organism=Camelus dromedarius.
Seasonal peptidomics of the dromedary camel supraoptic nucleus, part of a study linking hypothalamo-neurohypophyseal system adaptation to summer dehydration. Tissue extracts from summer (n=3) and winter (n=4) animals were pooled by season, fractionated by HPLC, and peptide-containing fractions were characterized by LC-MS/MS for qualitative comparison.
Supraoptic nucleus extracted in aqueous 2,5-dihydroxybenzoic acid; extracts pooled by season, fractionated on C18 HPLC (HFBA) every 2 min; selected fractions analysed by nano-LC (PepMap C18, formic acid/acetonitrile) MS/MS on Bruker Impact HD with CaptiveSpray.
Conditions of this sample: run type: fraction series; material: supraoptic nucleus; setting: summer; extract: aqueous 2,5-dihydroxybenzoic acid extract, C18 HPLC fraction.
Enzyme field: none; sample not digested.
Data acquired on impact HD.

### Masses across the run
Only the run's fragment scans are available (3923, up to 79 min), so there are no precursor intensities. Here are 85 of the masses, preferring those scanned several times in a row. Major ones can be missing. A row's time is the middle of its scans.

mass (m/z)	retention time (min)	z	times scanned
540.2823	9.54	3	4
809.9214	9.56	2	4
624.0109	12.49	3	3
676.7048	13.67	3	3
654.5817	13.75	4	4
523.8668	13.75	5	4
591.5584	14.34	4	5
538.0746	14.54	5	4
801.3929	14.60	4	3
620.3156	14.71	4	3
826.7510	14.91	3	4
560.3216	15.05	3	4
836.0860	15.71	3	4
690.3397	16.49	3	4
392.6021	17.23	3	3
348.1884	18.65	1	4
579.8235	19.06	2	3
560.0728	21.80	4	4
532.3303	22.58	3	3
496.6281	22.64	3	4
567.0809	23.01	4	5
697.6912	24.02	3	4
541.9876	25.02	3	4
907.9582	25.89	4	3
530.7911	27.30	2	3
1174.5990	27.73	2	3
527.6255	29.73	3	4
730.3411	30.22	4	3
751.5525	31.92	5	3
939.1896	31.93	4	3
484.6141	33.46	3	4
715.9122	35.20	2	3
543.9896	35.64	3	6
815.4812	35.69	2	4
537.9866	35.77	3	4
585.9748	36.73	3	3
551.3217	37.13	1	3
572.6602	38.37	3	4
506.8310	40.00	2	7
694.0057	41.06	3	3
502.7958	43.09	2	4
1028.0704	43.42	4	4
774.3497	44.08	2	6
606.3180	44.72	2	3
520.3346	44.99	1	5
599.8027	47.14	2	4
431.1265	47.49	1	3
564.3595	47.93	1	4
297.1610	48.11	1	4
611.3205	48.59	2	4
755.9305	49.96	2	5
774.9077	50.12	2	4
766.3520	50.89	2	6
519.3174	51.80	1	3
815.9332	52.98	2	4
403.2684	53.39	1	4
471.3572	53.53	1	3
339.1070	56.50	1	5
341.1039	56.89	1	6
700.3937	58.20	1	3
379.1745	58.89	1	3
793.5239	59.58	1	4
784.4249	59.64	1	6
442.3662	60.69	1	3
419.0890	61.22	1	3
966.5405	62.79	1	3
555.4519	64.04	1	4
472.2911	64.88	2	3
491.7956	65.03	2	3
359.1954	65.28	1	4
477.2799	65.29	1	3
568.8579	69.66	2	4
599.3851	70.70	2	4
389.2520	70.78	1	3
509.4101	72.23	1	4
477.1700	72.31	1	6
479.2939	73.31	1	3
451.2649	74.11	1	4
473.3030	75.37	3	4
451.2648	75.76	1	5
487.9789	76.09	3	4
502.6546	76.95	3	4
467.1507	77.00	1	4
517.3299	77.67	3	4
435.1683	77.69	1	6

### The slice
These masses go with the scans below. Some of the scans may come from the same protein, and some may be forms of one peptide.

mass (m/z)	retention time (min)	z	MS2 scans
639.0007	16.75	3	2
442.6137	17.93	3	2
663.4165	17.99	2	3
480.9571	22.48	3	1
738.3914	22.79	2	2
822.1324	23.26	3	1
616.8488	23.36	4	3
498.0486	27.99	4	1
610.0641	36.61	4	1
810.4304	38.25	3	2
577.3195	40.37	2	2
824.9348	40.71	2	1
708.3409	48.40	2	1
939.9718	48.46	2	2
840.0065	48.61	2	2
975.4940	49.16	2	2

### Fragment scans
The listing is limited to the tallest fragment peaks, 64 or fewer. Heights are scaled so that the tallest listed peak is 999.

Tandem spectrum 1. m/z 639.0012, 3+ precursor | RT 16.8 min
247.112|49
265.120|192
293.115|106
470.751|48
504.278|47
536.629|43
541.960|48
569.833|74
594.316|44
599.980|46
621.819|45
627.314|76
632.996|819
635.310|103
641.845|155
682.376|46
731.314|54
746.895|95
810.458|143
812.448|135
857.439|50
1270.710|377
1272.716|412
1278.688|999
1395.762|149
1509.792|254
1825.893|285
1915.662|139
Proposed peptide: EYLNQEKAEKGREHIA (confidence 0.90)
Protein: Secretogranin-2 (Cadr_000007419, A0A5N4E709)
Matched peaks: 682.376 -> y6, 810.458 -> y7, 569.833 -> y10++, 1395.762 -> y12, 1509.792 -> y13, 293.115 -> b2, 1825.893 -> b15, 746.895 -> y13-NH3++, 265.120 -> a2, 632.996 -> precursor-H2O+++

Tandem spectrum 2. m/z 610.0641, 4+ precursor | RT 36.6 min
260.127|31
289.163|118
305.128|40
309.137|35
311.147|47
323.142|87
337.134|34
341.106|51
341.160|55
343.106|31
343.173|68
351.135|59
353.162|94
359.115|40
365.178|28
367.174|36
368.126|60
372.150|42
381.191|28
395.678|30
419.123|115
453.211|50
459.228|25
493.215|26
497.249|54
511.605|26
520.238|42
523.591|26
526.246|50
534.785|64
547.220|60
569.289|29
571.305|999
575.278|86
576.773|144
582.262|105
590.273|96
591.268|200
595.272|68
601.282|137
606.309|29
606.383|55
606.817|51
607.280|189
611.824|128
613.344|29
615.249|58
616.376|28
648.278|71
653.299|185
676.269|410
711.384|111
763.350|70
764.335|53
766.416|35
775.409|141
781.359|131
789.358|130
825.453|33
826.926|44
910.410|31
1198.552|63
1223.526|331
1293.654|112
Proposed peptide: [+42.0106]-M[+15.9949]DKNELVQKAKLAEQAERYD (confidence 0.98)
Protein: 14-3-3 protein zeta/delta (Cadr_000022631, A0A5N4CGV5)
Matched peaks: 453.211 -> y3, 582.262 -> y4, 653.299 -> y5, 781.359 -> y6, 910.410 -> y7, 611.824 -> y10++, 1293.654 -> y11, 711.384 -> y12++, 775.409 -> y13++, 547.220 -> b4, 676.269 -> b5, 789.358 -> b6, 763.350 -> y6-H2O, 764.335 -> y6-NH3, 766.416 -> y13-H2O++, 648.278 -> a5

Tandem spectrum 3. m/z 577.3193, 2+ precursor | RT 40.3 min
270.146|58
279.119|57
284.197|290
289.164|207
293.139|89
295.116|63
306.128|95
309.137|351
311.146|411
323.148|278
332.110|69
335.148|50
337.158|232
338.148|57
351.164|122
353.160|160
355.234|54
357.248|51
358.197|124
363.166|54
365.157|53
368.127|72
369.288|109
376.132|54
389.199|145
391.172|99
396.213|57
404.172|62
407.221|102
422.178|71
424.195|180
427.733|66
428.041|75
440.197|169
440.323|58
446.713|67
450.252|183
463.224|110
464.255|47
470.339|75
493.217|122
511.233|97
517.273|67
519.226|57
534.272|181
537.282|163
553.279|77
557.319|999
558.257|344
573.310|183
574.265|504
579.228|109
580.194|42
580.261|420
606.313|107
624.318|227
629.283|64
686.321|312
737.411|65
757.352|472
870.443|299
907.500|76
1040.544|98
Proposed peptide: LGLLAGAHSSLD (confidence 0.99)
Protein: 5'-3' exonuclease PLD3 (Cadr_000011721, A0A5N4DUQ6)
Matched peaks: 558.257 -> y5, 629.283 -> y6, 686.321 -> y7, 757.352 -> y8, 870.443 -> y9, 1040.544 -> y11, 284.197 -> b3, 907.500 -> b10

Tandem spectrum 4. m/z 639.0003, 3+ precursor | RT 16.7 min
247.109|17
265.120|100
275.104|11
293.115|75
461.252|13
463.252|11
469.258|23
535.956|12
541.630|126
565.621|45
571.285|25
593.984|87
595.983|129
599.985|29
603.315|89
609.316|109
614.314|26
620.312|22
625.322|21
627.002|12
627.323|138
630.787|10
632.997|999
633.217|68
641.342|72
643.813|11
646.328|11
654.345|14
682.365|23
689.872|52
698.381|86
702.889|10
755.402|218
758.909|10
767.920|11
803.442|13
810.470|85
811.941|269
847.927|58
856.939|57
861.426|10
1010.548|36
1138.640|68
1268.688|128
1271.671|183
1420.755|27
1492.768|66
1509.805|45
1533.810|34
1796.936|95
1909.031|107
Same precursor as scan 1 and at about the same time. Shared peaks include that scan's b2, y6, y7 and y13.
Proposed peptide: EYLNQEKAEKGREHIA (confidence 0.99)
Protein: Secretogranin-2 (Cadr_000007419, A0A5N4E709)
Matched peaks: 469.258 -> y4, 682.365 -> y6, 810.470 -> y7, 1010.548 -> y9, 1138.640 -> y10, 698.381 -> y12++, 1509.805 -> y13, 755.402 -> y13++, 811.941 -> y14++, 541.630 -> y14+++, 595.983 -> y15+++, 293.115 -> b2, 856.939 -> b14++, 461.252 -> y8-H2O++, 625.322 -> y11-H2O++, 689.872 -> y12-NH3++, 1492.768 -> y13-NH3, 803.442 -> y14-NH3++, 275.104 -> b2-H2O, 847.927 -> b14-H2O++, 265.120 -> a2, 632.997 -> precursor-H2O+++

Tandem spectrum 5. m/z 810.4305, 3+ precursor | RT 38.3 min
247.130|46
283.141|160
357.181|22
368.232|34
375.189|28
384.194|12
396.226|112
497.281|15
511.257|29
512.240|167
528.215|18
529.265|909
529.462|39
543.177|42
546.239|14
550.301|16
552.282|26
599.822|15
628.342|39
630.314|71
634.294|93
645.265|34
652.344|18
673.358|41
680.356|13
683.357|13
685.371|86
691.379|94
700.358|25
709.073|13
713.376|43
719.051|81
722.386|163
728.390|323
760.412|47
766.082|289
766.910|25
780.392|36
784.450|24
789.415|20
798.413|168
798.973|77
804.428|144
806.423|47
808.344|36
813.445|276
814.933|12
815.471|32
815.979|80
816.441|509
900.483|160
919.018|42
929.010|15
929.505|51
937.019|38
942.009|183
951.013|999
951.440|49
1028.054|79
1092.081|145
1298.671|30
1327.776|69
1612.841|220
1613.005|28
Proposed peptide: [+42.0106]-M[+15.9949]DPKDRKKIQFSVPATPGQLD (confidence 0.85)
Protein: Protein phosphatase 1 regulatory subunit 1B (Cadr_000019170, A0A5N4D5W2)
Matched peaks: 247.130 -> y2, 375.189 -> y3, 529.265 -> y5, 630.314 -> y6, 798.413 -> y8, 709.073 -> y19+++, 645.265 -> b5, 1298.671 -> b10, 766.910 -> b12++, 816.441 -> b13++, 900.483 -> b15++, 951.013 -> b16++, 1028.054 -> b18++, 1092.081 -> b19++, 357.181 -> y3-H2O, 511.257 -> y5-H2O, 512.240 -> y5-NH3, 683.357 -> y7-H2O, 780.392 -> y8-H2O, 942.009 -> b16-H2O++, 804.428 -> precursor-H2O+++, 283.141 -> internal-PGQ, 384.194 -> internal-TPGQ, 396.226 -> internal-PGQL, 497.281 -> internal-PKDR, 552.282 -> internal-PATPGQ

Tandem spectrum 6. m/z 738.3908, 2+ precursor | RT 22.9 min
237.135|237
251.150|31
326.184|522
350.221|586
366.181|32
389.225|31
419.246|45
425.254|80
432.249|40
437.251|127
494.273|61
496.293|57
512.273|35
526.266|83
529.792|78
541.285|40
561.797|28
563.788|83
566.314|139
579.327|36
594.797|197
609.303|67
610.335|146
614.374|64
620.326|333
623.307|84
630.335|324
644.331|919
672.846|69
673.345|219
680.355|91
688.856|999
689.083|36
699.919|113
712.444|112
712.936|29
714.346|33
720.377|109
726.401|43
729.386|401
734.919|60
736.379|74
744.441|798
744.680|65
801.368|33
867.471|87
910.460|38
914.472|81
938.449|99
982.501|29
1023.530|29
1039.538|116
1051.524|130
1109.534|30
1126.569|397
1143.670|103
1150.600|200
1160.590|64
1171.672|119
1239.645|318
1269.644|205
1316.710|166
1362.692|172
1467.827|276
Proposed peptide: VHLSGDEKNAVHGL (confidence 0.99)
Protein: Hemoglobin subunit beta (HBB, P68231) (or a close relative)
Matched peaks: 326.184 -> y3, 425.254 -> y4, 496.293 -> y5, 610.335 -> y6, 867.471 -> y8, 982.501 -> y9, 1039.538 -> y10, 1126.569 -> y11, 563.788 -> y11++, 1239.645 -> y12, 620.326 -> y12++, 688.856 -> y13++, 237.135 -> b2, 350.221 -> b3, 437.251 -> b4, 494.273 -> b5, 609.303 -> b6, 1051.524 -> b10, 526.266 -> b10++, 1150.600 -> b11, 644.331 -> b12++, 672.846 -> b13++, 1109.534 -> y11-NH3, 419.246 -> b4-H2O, 1269.644 -> b12-H2O, 1023.530 -> a10, 729.386 -> precursor-H2O++, 251.150 -> internal-HL

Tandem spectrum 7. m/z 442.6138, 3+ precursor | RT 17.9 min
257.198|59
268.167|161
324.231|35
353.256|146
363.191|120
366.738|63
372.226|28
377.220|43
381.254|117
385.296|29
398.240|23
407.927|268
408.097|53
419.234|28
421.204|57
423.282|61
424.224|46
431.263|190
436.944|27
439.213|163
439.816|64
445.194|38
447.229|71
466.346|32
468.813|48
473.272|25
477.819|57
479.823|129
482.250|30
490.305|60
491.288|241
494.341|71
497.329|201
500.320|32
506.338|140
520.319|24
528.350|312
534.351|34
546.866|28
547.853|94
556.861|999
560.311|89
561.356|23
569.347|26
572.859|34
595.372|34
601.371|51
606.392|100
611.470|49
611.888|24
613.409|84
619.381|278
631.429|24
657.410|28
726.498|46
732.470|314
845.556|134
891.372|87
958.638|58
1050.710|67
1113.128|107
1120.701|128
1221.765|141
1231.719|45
Proposed peptide: NVGPLIIKKKDT (confidence 0.99)
Protein: CDGSH iron-sulfur domain-containing protein 1 (Cadr_000009236, A0A5N4DKB9)
Matched peaks: 363.191 -> y3, 491.288 -> y4, 619.381 -> y5, 732.470 -> y6, 366.738 -> y6++, 845.556 -> y7, 423.282 -> y7++, 958.638 -> y8, 479.823 -> y8++, 528.350 -> y9++, 556.861 -> y10++, 606.392 -> y11++, 473.272 -> y4-H2O, 601.371 -> y5-H2O, 547.853 -> y10-H2O++, 595.372 -> b11-NH3++, 257.198 -> internal-KK, 268.167 -> internal-GPL, 324.231 -> internal-PLI, 372.226 -> internal-KKD, 381.254 -> internal-GPLI, 385.296 -> internal-KKK, 500.320 -> internal-KKKD

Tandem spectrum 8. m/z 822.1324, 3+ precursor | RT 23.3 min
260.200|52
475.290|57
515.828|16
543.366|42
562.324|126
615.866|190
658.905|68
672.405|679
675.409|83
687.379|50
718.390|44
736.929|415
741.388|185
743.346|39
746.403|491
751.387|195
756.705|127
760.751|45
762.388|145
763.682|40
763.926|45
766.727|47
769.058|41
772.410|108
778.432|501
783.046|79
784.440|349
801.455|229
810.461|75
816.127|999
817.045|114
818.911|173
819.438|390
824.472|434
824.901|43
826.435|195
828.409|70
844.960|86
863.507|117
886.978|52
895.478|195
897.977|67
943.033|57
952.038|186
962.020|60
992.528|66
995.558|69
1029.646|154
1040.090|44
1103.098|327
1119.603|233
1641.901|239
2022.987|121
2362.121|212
Proposed peptide: IISTKKTEKSNIEESTISSQKI (confidence 0.99)
Protein: Alpha-internexin (Cadr_000009493, A0A5N4DI42)
Matched peaks: 260.200 -> y2, 475.290 -> y4, 562.324 -> y5, 675.409 -> y6, 863.507 -> y8, 992.528 -> y9, 718.390 -> y13++, 1119.603 -> y20++, 784.440 -> y21+++, 543.366 -> b5, 1029.646 -> b9, 615.866 -> b11++, 672.405 -> b12++, 736.929 -> b13++, 801.455 -> b14++, 844.960 -> b15++, 895.478 -> b16++, 952.038 -> b17++, 995.558 -> b18++, 1103.098 -> b20++, 886.978 -> b16-NH3++, 943.033 -> b17-H2O++, 816.127 -> precursor-H2O+++

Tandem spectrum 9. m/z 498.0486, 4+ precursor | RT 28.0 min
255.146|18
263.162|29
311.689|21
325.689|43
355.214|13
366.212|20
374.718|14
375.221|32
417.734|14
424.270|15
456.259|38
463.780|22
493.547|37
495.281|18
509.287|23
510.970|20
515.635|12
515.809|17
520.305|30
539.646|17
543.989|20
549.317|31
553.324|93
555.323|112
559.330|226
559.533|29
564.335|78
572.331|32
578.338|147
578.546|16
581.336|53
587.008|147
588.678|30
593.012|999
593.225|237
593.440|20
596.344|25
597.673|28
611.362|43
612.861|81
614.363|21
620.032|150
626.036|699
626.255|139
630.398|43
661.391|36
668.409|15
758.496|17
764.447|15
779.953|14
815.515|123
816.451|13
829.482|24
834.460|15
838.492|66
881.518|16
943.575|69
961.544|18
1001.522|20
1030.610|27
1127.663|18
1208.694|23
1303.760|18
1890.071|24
Proposed peptide: no confident match

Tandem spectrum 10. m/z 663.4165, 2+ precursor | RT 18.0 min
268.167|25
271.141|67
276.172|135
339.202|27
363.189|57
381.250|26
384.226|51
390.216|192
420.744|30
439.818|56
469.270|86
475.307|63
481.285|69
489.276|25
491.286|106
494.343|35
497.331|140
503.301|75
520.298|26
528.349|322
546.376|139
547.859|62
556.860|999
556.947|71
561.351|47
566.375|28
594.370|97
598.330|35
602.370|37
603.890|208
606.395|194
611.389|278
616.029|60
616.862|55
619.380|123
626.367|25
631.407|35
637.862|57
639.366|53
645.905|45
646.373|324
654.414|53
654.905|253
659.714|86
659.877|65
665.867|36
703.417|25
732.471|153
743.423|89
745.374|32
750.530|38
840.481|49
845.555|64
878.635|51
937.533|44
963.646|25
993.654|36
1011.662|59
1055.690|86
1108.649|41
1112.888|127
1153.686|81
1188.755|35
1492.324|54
Same neutral mass as scan 7, at another charge and at about the same time. Recurring here: that scan's y3, y4, y5, y6, y7, y9++, y10++ and y11++.
Proposed peptide: NVGPLIIKKKDT (confidence 0.99)
Protein: CDGSH iron-sulfur domain-containing protein 1 (Cadr_000009236, A0A5N4DKB9)
Matched peaks: 363.189 -> y3, 491.286 -> y4, 619.380 -> y5, 732.471 -> y6, 845.555 -> y7, 1055.690 -> y9, 528.349 -> y9++, 556.860 -> y10++, 606.395 -> y11++, 271.141 -> b3, 481.285 -> b5, 594.370 -> b6, 963.646 -> b9, 546.376 -> b10++, 603.890 -> b11++, 602.370 -> y5-NH3, 547.859 -> y10-H2O++, 1188.755 -> b11-H2O, 566.375 -> a6, 654.414 -> precursor-H2O++, 654.905 -> precursor-NH3++, 268.167 -> internal-GPL, 381.250 -> internal-GPLI

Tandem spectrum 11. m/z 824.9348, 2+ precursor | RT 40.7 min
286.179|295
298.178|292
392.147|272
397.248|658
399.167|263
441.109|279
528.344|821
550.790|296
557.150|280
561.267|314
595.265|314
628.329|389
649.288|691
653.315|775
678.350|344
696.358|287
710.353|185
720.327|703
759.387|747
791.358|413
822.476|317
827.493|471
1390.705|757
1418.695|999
Proposed peptide: DEFKEAAKSDPSIVL (confidence 0.99)
Protein: Visinin-like protein 1 (Cadr_000017814, A0A5N4D7K9)
Matched peaks: 528.344 -> y5, 392.147 -> b3, 649.288 -> b5, 720.327 -> b6, 791.358 -> b7, 561.267 -> b10++, 653.315 -> b12++, 1418.695 -> b13, 759.387 -> b14++, 1390.705 -> a13, 298.178 -> internal-PSI, 397.248 -> internal-PSIV

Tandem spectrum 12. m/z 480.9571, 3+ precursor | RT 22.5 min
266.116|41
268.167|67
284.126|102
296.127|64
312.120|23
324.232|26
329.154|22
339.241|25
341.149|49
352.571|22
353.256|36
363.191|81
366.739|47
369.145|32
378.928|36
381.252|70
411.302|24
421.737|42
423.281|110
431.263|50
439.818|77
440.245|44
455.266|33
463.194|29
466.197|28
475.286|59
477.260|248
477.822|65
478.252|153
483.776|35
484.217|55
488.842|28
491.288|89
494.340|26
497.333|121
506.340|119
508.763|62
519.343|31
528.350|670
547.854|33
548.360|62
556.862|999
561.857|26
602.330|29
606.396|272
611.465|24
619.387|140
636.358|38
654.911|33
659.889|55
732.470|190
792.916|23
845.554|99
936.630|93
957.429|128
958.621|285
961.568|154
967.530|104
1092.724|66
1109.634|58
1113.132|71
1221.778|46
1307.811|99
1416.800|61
Relative to scan 7, the neutral mass is about 115.03 Da heavier. The peaks in common include scan 7's y5, y6, y6++, y7, y7++, y9++, y10++ and y11++.
Proposed peptide: DNVGPLIIKKKDT (confidence 0.99)
Protein: CDGSH iron-sulfur domain-containing protein 1 (Cadr_000009236, A0A5N4DKB9)
Matched peaks: 363.191 -> y3, 491.288 -> y4, 619.387 -> y5, 732.470 -> y6, 366.739 -> y6++, 845.554 -> y7, 423.281 -> y7++, 528.350 -> y9++, 556.862 -> y10++, 606.396 -> y11++, 519.343 -> y9-H2O++, 547.854 -> y10-H2O++, 1307.811 -> y12-H2O, 654.911 -> y12-NH3++, 312.120 -> b3-NH3, 369.145 -> b4-NH3, 466.197 -> b5-NH3, 475.286 -> precursor-NH3+++, 268.167 -> internal-GPL, 324.232 -> internal-PLI, 381.252 -> internal-GPLI

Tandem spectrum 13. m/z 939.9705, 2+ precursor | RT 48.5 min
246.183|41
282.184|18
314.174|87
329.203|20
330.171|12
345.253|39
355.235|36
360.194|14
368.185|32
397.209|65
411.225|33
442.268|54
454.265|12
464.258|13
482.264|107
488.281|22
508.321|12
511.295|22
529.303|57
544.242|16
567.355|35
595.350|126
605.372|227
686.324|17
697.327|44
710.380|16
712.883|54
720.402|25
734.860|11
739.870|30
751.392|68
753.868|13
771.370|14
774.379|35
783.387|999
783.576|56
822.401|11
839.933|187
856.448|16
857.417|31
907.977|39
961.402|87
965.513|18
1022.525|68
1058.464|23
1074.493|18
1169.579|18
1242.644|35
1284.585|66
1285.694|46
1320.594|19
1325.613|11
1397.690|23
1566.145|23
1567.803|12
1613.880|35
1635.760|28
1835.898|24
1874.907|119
Proposed peptide: AELPALDM[+15.9949]GGTSDPYVKV (confidence 0.99)
Protein: Synaptotagmin (Cadr_000023010, A0A5N4CJF3)
Matched peaks: 246.183 -> y2, 345.253 -> y3, 508.321 -> y4, 605.372 -> y5, 720.402 -> y6, 965.513 -> y9, 1022.525 -> y10, 1169.579 -> y11, 1284.585 -> y12, 1397.690 -> y13, 734.860 -> y14++, 783.387 -> y15++, 839.933 -> y16++, 314.174 -> b3, 411.225 -> b4, 482.264 -> b5, 595.350 -> b6, 710.380 -> b7, 857.417 -> b8, 751.392 -> y15-CH4SO++, 774.379 -> y15-H2O++, 464.258 -> b5-H2O, 454.265 -> a5, 567.355 -> a6, 907.977 -> precursor-CH4SO++, 282.184 -> internal-LPA, 360.194 -> internal-PYV, 397.209 -> internal-PALD, 544.242 -> internal-PALDM[+15.9949]

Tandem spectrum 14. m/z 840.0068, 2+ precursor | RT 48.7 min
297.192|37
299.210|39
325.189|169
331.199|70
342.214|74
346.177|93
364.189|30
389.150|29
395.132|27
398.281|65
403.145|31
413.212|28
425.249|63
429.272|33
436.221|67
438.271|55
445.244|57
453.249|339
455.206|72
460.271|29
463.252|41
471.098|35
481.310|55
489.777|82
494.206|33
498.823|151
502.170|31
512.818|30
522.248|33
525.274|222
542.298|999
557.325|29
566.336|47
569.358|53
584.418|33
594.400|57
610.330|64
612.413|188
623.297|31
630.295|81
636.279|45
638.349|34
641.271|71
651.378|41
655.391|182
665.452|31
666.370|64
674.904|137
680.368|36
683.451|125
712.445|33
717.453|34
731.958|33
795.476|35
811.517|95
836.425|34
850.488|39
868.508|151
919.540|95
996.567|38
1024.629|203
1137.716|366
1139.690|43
Proposed peptide: LGKVTIAQGGVLPNIQA (confidence 0.99)
Protein: Histone H4 (Cadr_000022263, A0A5N4CQI7)
Matched peaks: 331.199 -> y3, 445.244 -> y4, 542.298 -> y5, 655.391 -> y6, 996.567 -> y10, 299.210 -> b3, 398.281 -> b4, 612.413 -> b6, 683.451 -> b7, 811.517 -> b8, 1024.629 -> b11, 512.818 -> b11++, 1137.716 -> b12, 569.358 -> b12++, 674.904 -> b14++, 795.476 -> b16++, 525.274 -> y5-NH3, 638.349 -> y6-NH3, 481.310 -> b5-H2O, 594.400 -> b6-H2O, 665.452 -> b7-H2O, 584.418 -> a6, 325.189 -> internal-LPN, 438.271 -> internal-LPNI, 453.249 -> internal-PNIQ

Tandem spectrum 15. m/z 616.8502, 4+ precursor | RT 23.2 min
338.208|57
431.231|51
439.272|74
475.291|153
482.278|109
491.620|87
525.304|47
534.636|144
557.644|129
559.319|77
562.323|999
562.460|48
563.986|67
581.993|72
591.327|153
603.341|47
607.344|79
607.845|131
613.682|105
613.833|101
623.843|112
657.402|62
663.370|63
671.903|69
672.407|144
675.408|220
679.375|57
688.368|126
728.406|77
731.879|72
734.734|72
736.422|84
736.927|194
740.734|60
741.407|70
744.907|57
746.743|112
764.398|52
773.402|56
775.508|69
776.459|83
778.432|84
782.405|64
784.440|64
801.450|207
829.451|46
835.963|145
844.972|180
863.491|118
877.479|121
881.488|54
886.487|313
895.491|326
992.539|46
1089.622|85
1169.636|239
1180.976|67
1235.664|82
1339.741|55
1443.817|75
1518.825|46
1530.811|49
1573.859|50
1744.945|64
The same neutral mass as scan 8, at another charge and at about the same time. Shared peaks include scan 8's b15++, b16++, y4, y5, y6, y8, y9 and y21+++.
Proposed peptide: IISTKKTEKSNIEESTISSQKI (confidence 0.99)
Protein: Alpha-internexin (Cadr_000009493, A0A5N4DI42)
Matched peaks: 475.291 -> y4, 562.323 -> y5, 675.408 -> y6, 338.208 -> y6++, 776.459 -> y7, 863.491 -> y8, 992.539 -> y9, 746.743 -> y20+++, 784.440 -> y21+++, 672.407 -> b12++, 736.927 -> b13++, 491.620 -> b13+++, 801.450 -> b14++, 534.636 -> b14+++, 844.972 -> b15++, 895.491 -> b16++, 778.432 -> b21+++, 657.402 -> y6-H2O, 607.344 -> b11-NH3++, 728.406 -> b13-NH3++, 835.963 -> b15-H2O++, 886.487 -> b16-H2O++, 431.231 -> internal-SSQK

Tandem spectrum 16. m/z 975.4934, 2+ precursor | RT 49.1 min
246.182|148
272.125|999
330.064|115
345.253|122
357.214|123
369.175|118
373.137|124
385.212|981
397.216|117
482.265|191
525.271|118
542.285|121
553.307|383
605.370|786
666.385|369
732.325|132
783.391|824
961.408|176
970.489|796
Compared with scan 13, the neutral mass is about 71.05 Da heavier. Recurring here: scan 13's y2, y3, y5 and y15++. Moved by the same mass: scan 13's b3 to 385.212 (b4 here), b4 to 482.265 (b5 here), b5 to 553.307 (b6 here), b6 to 666.385 (b7 here).
Proposed peptide: AAELPALDM[+15.9949]GGTSDPYVKV (confidence 0.90)
Protein: Synaptotagmin (Cadr_000023010, A0A5N4CJF3)
Matched peaks: 246.182 -> y2, 345.253 -> y3, 605.370 -> y5, 783.391 -> y15++, 272.125 -> b3, 385.212 -> b4, 482.265 -> b5, 553.307 -> b6, 666.385 -> b7, 357.214 -> a4, 397.216 -> internal-PALD

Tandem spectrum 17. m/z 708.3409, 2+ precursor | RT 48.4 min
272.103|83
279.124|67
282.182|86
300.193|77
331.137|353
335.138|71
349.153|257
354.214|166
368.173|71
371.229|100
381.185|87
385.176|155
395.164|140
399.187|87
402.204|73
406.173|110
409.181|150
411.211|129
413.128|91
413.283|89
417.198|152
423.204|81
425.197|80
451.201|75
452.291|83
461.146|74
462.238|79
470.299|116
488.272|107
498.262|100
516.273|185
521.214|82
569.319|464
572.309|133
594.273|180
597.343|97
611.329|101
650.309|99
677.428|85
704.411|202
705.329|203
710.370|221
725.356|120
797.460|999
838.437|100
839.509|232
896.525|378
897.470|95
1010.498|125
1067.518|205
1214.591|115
Proposed peptide: NSFGDGLNHLDNL (confidence 0.99)
Protein: Hemoglobin subunit beta (HBB, P68231) (or a close relative)
Matched peaks: 611.329 -> y5, 725.356 -> y6, 838.437 -> y7, 1010.498 -> y9, 1067.518 -> y10, 1214.591 -> y11, 349.153 -> b3, 406.173 -> b4, 521.214 -> b5, 411.211 -> y7-NH3++, 331.137 -> b3-H2O

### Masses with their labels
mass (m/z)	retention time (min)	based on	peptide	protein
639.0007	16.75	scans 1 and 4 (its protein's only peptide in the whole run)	EYLNQEKAEKGREHIA	Secretogranin-2 (A0A5N4E709) (rests on one peptide)
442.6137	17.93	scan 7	NVGPLIIKKKDT	CDGSH iron-sulfur domain-containing protein 1 (A0A5N4DKB9)
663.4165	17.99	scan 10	NVGPLIIKKKDT	CDGSH iron-sulfur domain-containing protein 1 (A0A5N4DKB9)
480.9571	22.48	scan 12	DNVGPLIIKKKDT	CDGSH iron-sulfur domain-containing protein 1 (A0A5N4DKB9)
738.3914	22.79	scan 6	VHLSGDEKNAVHGL	HBB (or a close relative)
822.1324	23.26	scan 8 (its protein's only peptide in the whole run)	IISTKKTEKSNIEESTISSQKI	Alpha-internexin (A0A5N4DI42) (rests on one peptide)
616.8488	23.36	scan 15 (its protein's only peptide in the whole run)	IISTKKTEKSNIEESTISSQKI	Alpha-internexin (A0A5N4DI42) (rests on one peptide)
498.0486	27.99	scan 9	unlabelled	-
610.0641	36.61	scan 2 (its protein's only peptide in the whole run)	[+42.0106]-M[+15.9949]DKNELVQKAKLAEQAERYD	14-3-3 protein zeta/delta (A0A5N4CGV5) (rests on one peptide)
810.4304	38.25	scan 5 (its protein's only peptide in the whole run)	[+42.0106]-M[+15.9949]DPKDRKKIQFSVPATPGQLD	Protein phosphatase 1 regulatory subunit 1B (A0A5N4D5W2) (rests on one peptide)
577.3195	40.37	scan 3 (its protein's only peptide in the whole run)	LGLLAGAHSSLD	5'-3' exonuclease PLD3 (A0A5N4DUQ6) (rests on one peptide)
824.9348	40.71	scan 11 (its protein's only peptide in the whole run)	DEFKEAAKSDPSIVL	Visinin-like protein 1 (A0A5N4D7K9) (rests on one peptide)
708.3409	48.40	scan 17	NSFGDGLNHLDNL	HBB (or a close relative)
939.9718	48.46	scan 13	AELPALDM[+15.9949]GGTSDPYVKV	Synaptotagmin (A0A5N4CJF3)
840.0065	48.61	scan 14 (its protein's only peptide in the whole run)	LGKVTIAQGGVLPNIQA	Histone H4 (A0A5N4CQI7) (rests on one peptide)
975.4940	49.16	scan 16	AAELPALDM[+15.9949]GGTSDPYVKV	Synaptotagmin (A0A5N4CJF3)

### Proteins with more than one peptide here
- Scans 6 and 17: 2 peptides of Hemoglobin subunit beta (HBB, P68231). These scans cover residues 2-15 and 70-82 of its 147 residues.
- Scans 7, 10 and 12: 2 peptides of CDGSH iron-sulfur domain-containing protein 1 (Cadr_000009236, A0A5N4DKB9). These scans cover residues 94-106 of its 106 residues.
- Scans 13 and 16: 2 peptides of Synaptotagmin (Cadr_000023010, A0A5N4CJF3). These scans cover residues 160-178 of its 416 residues.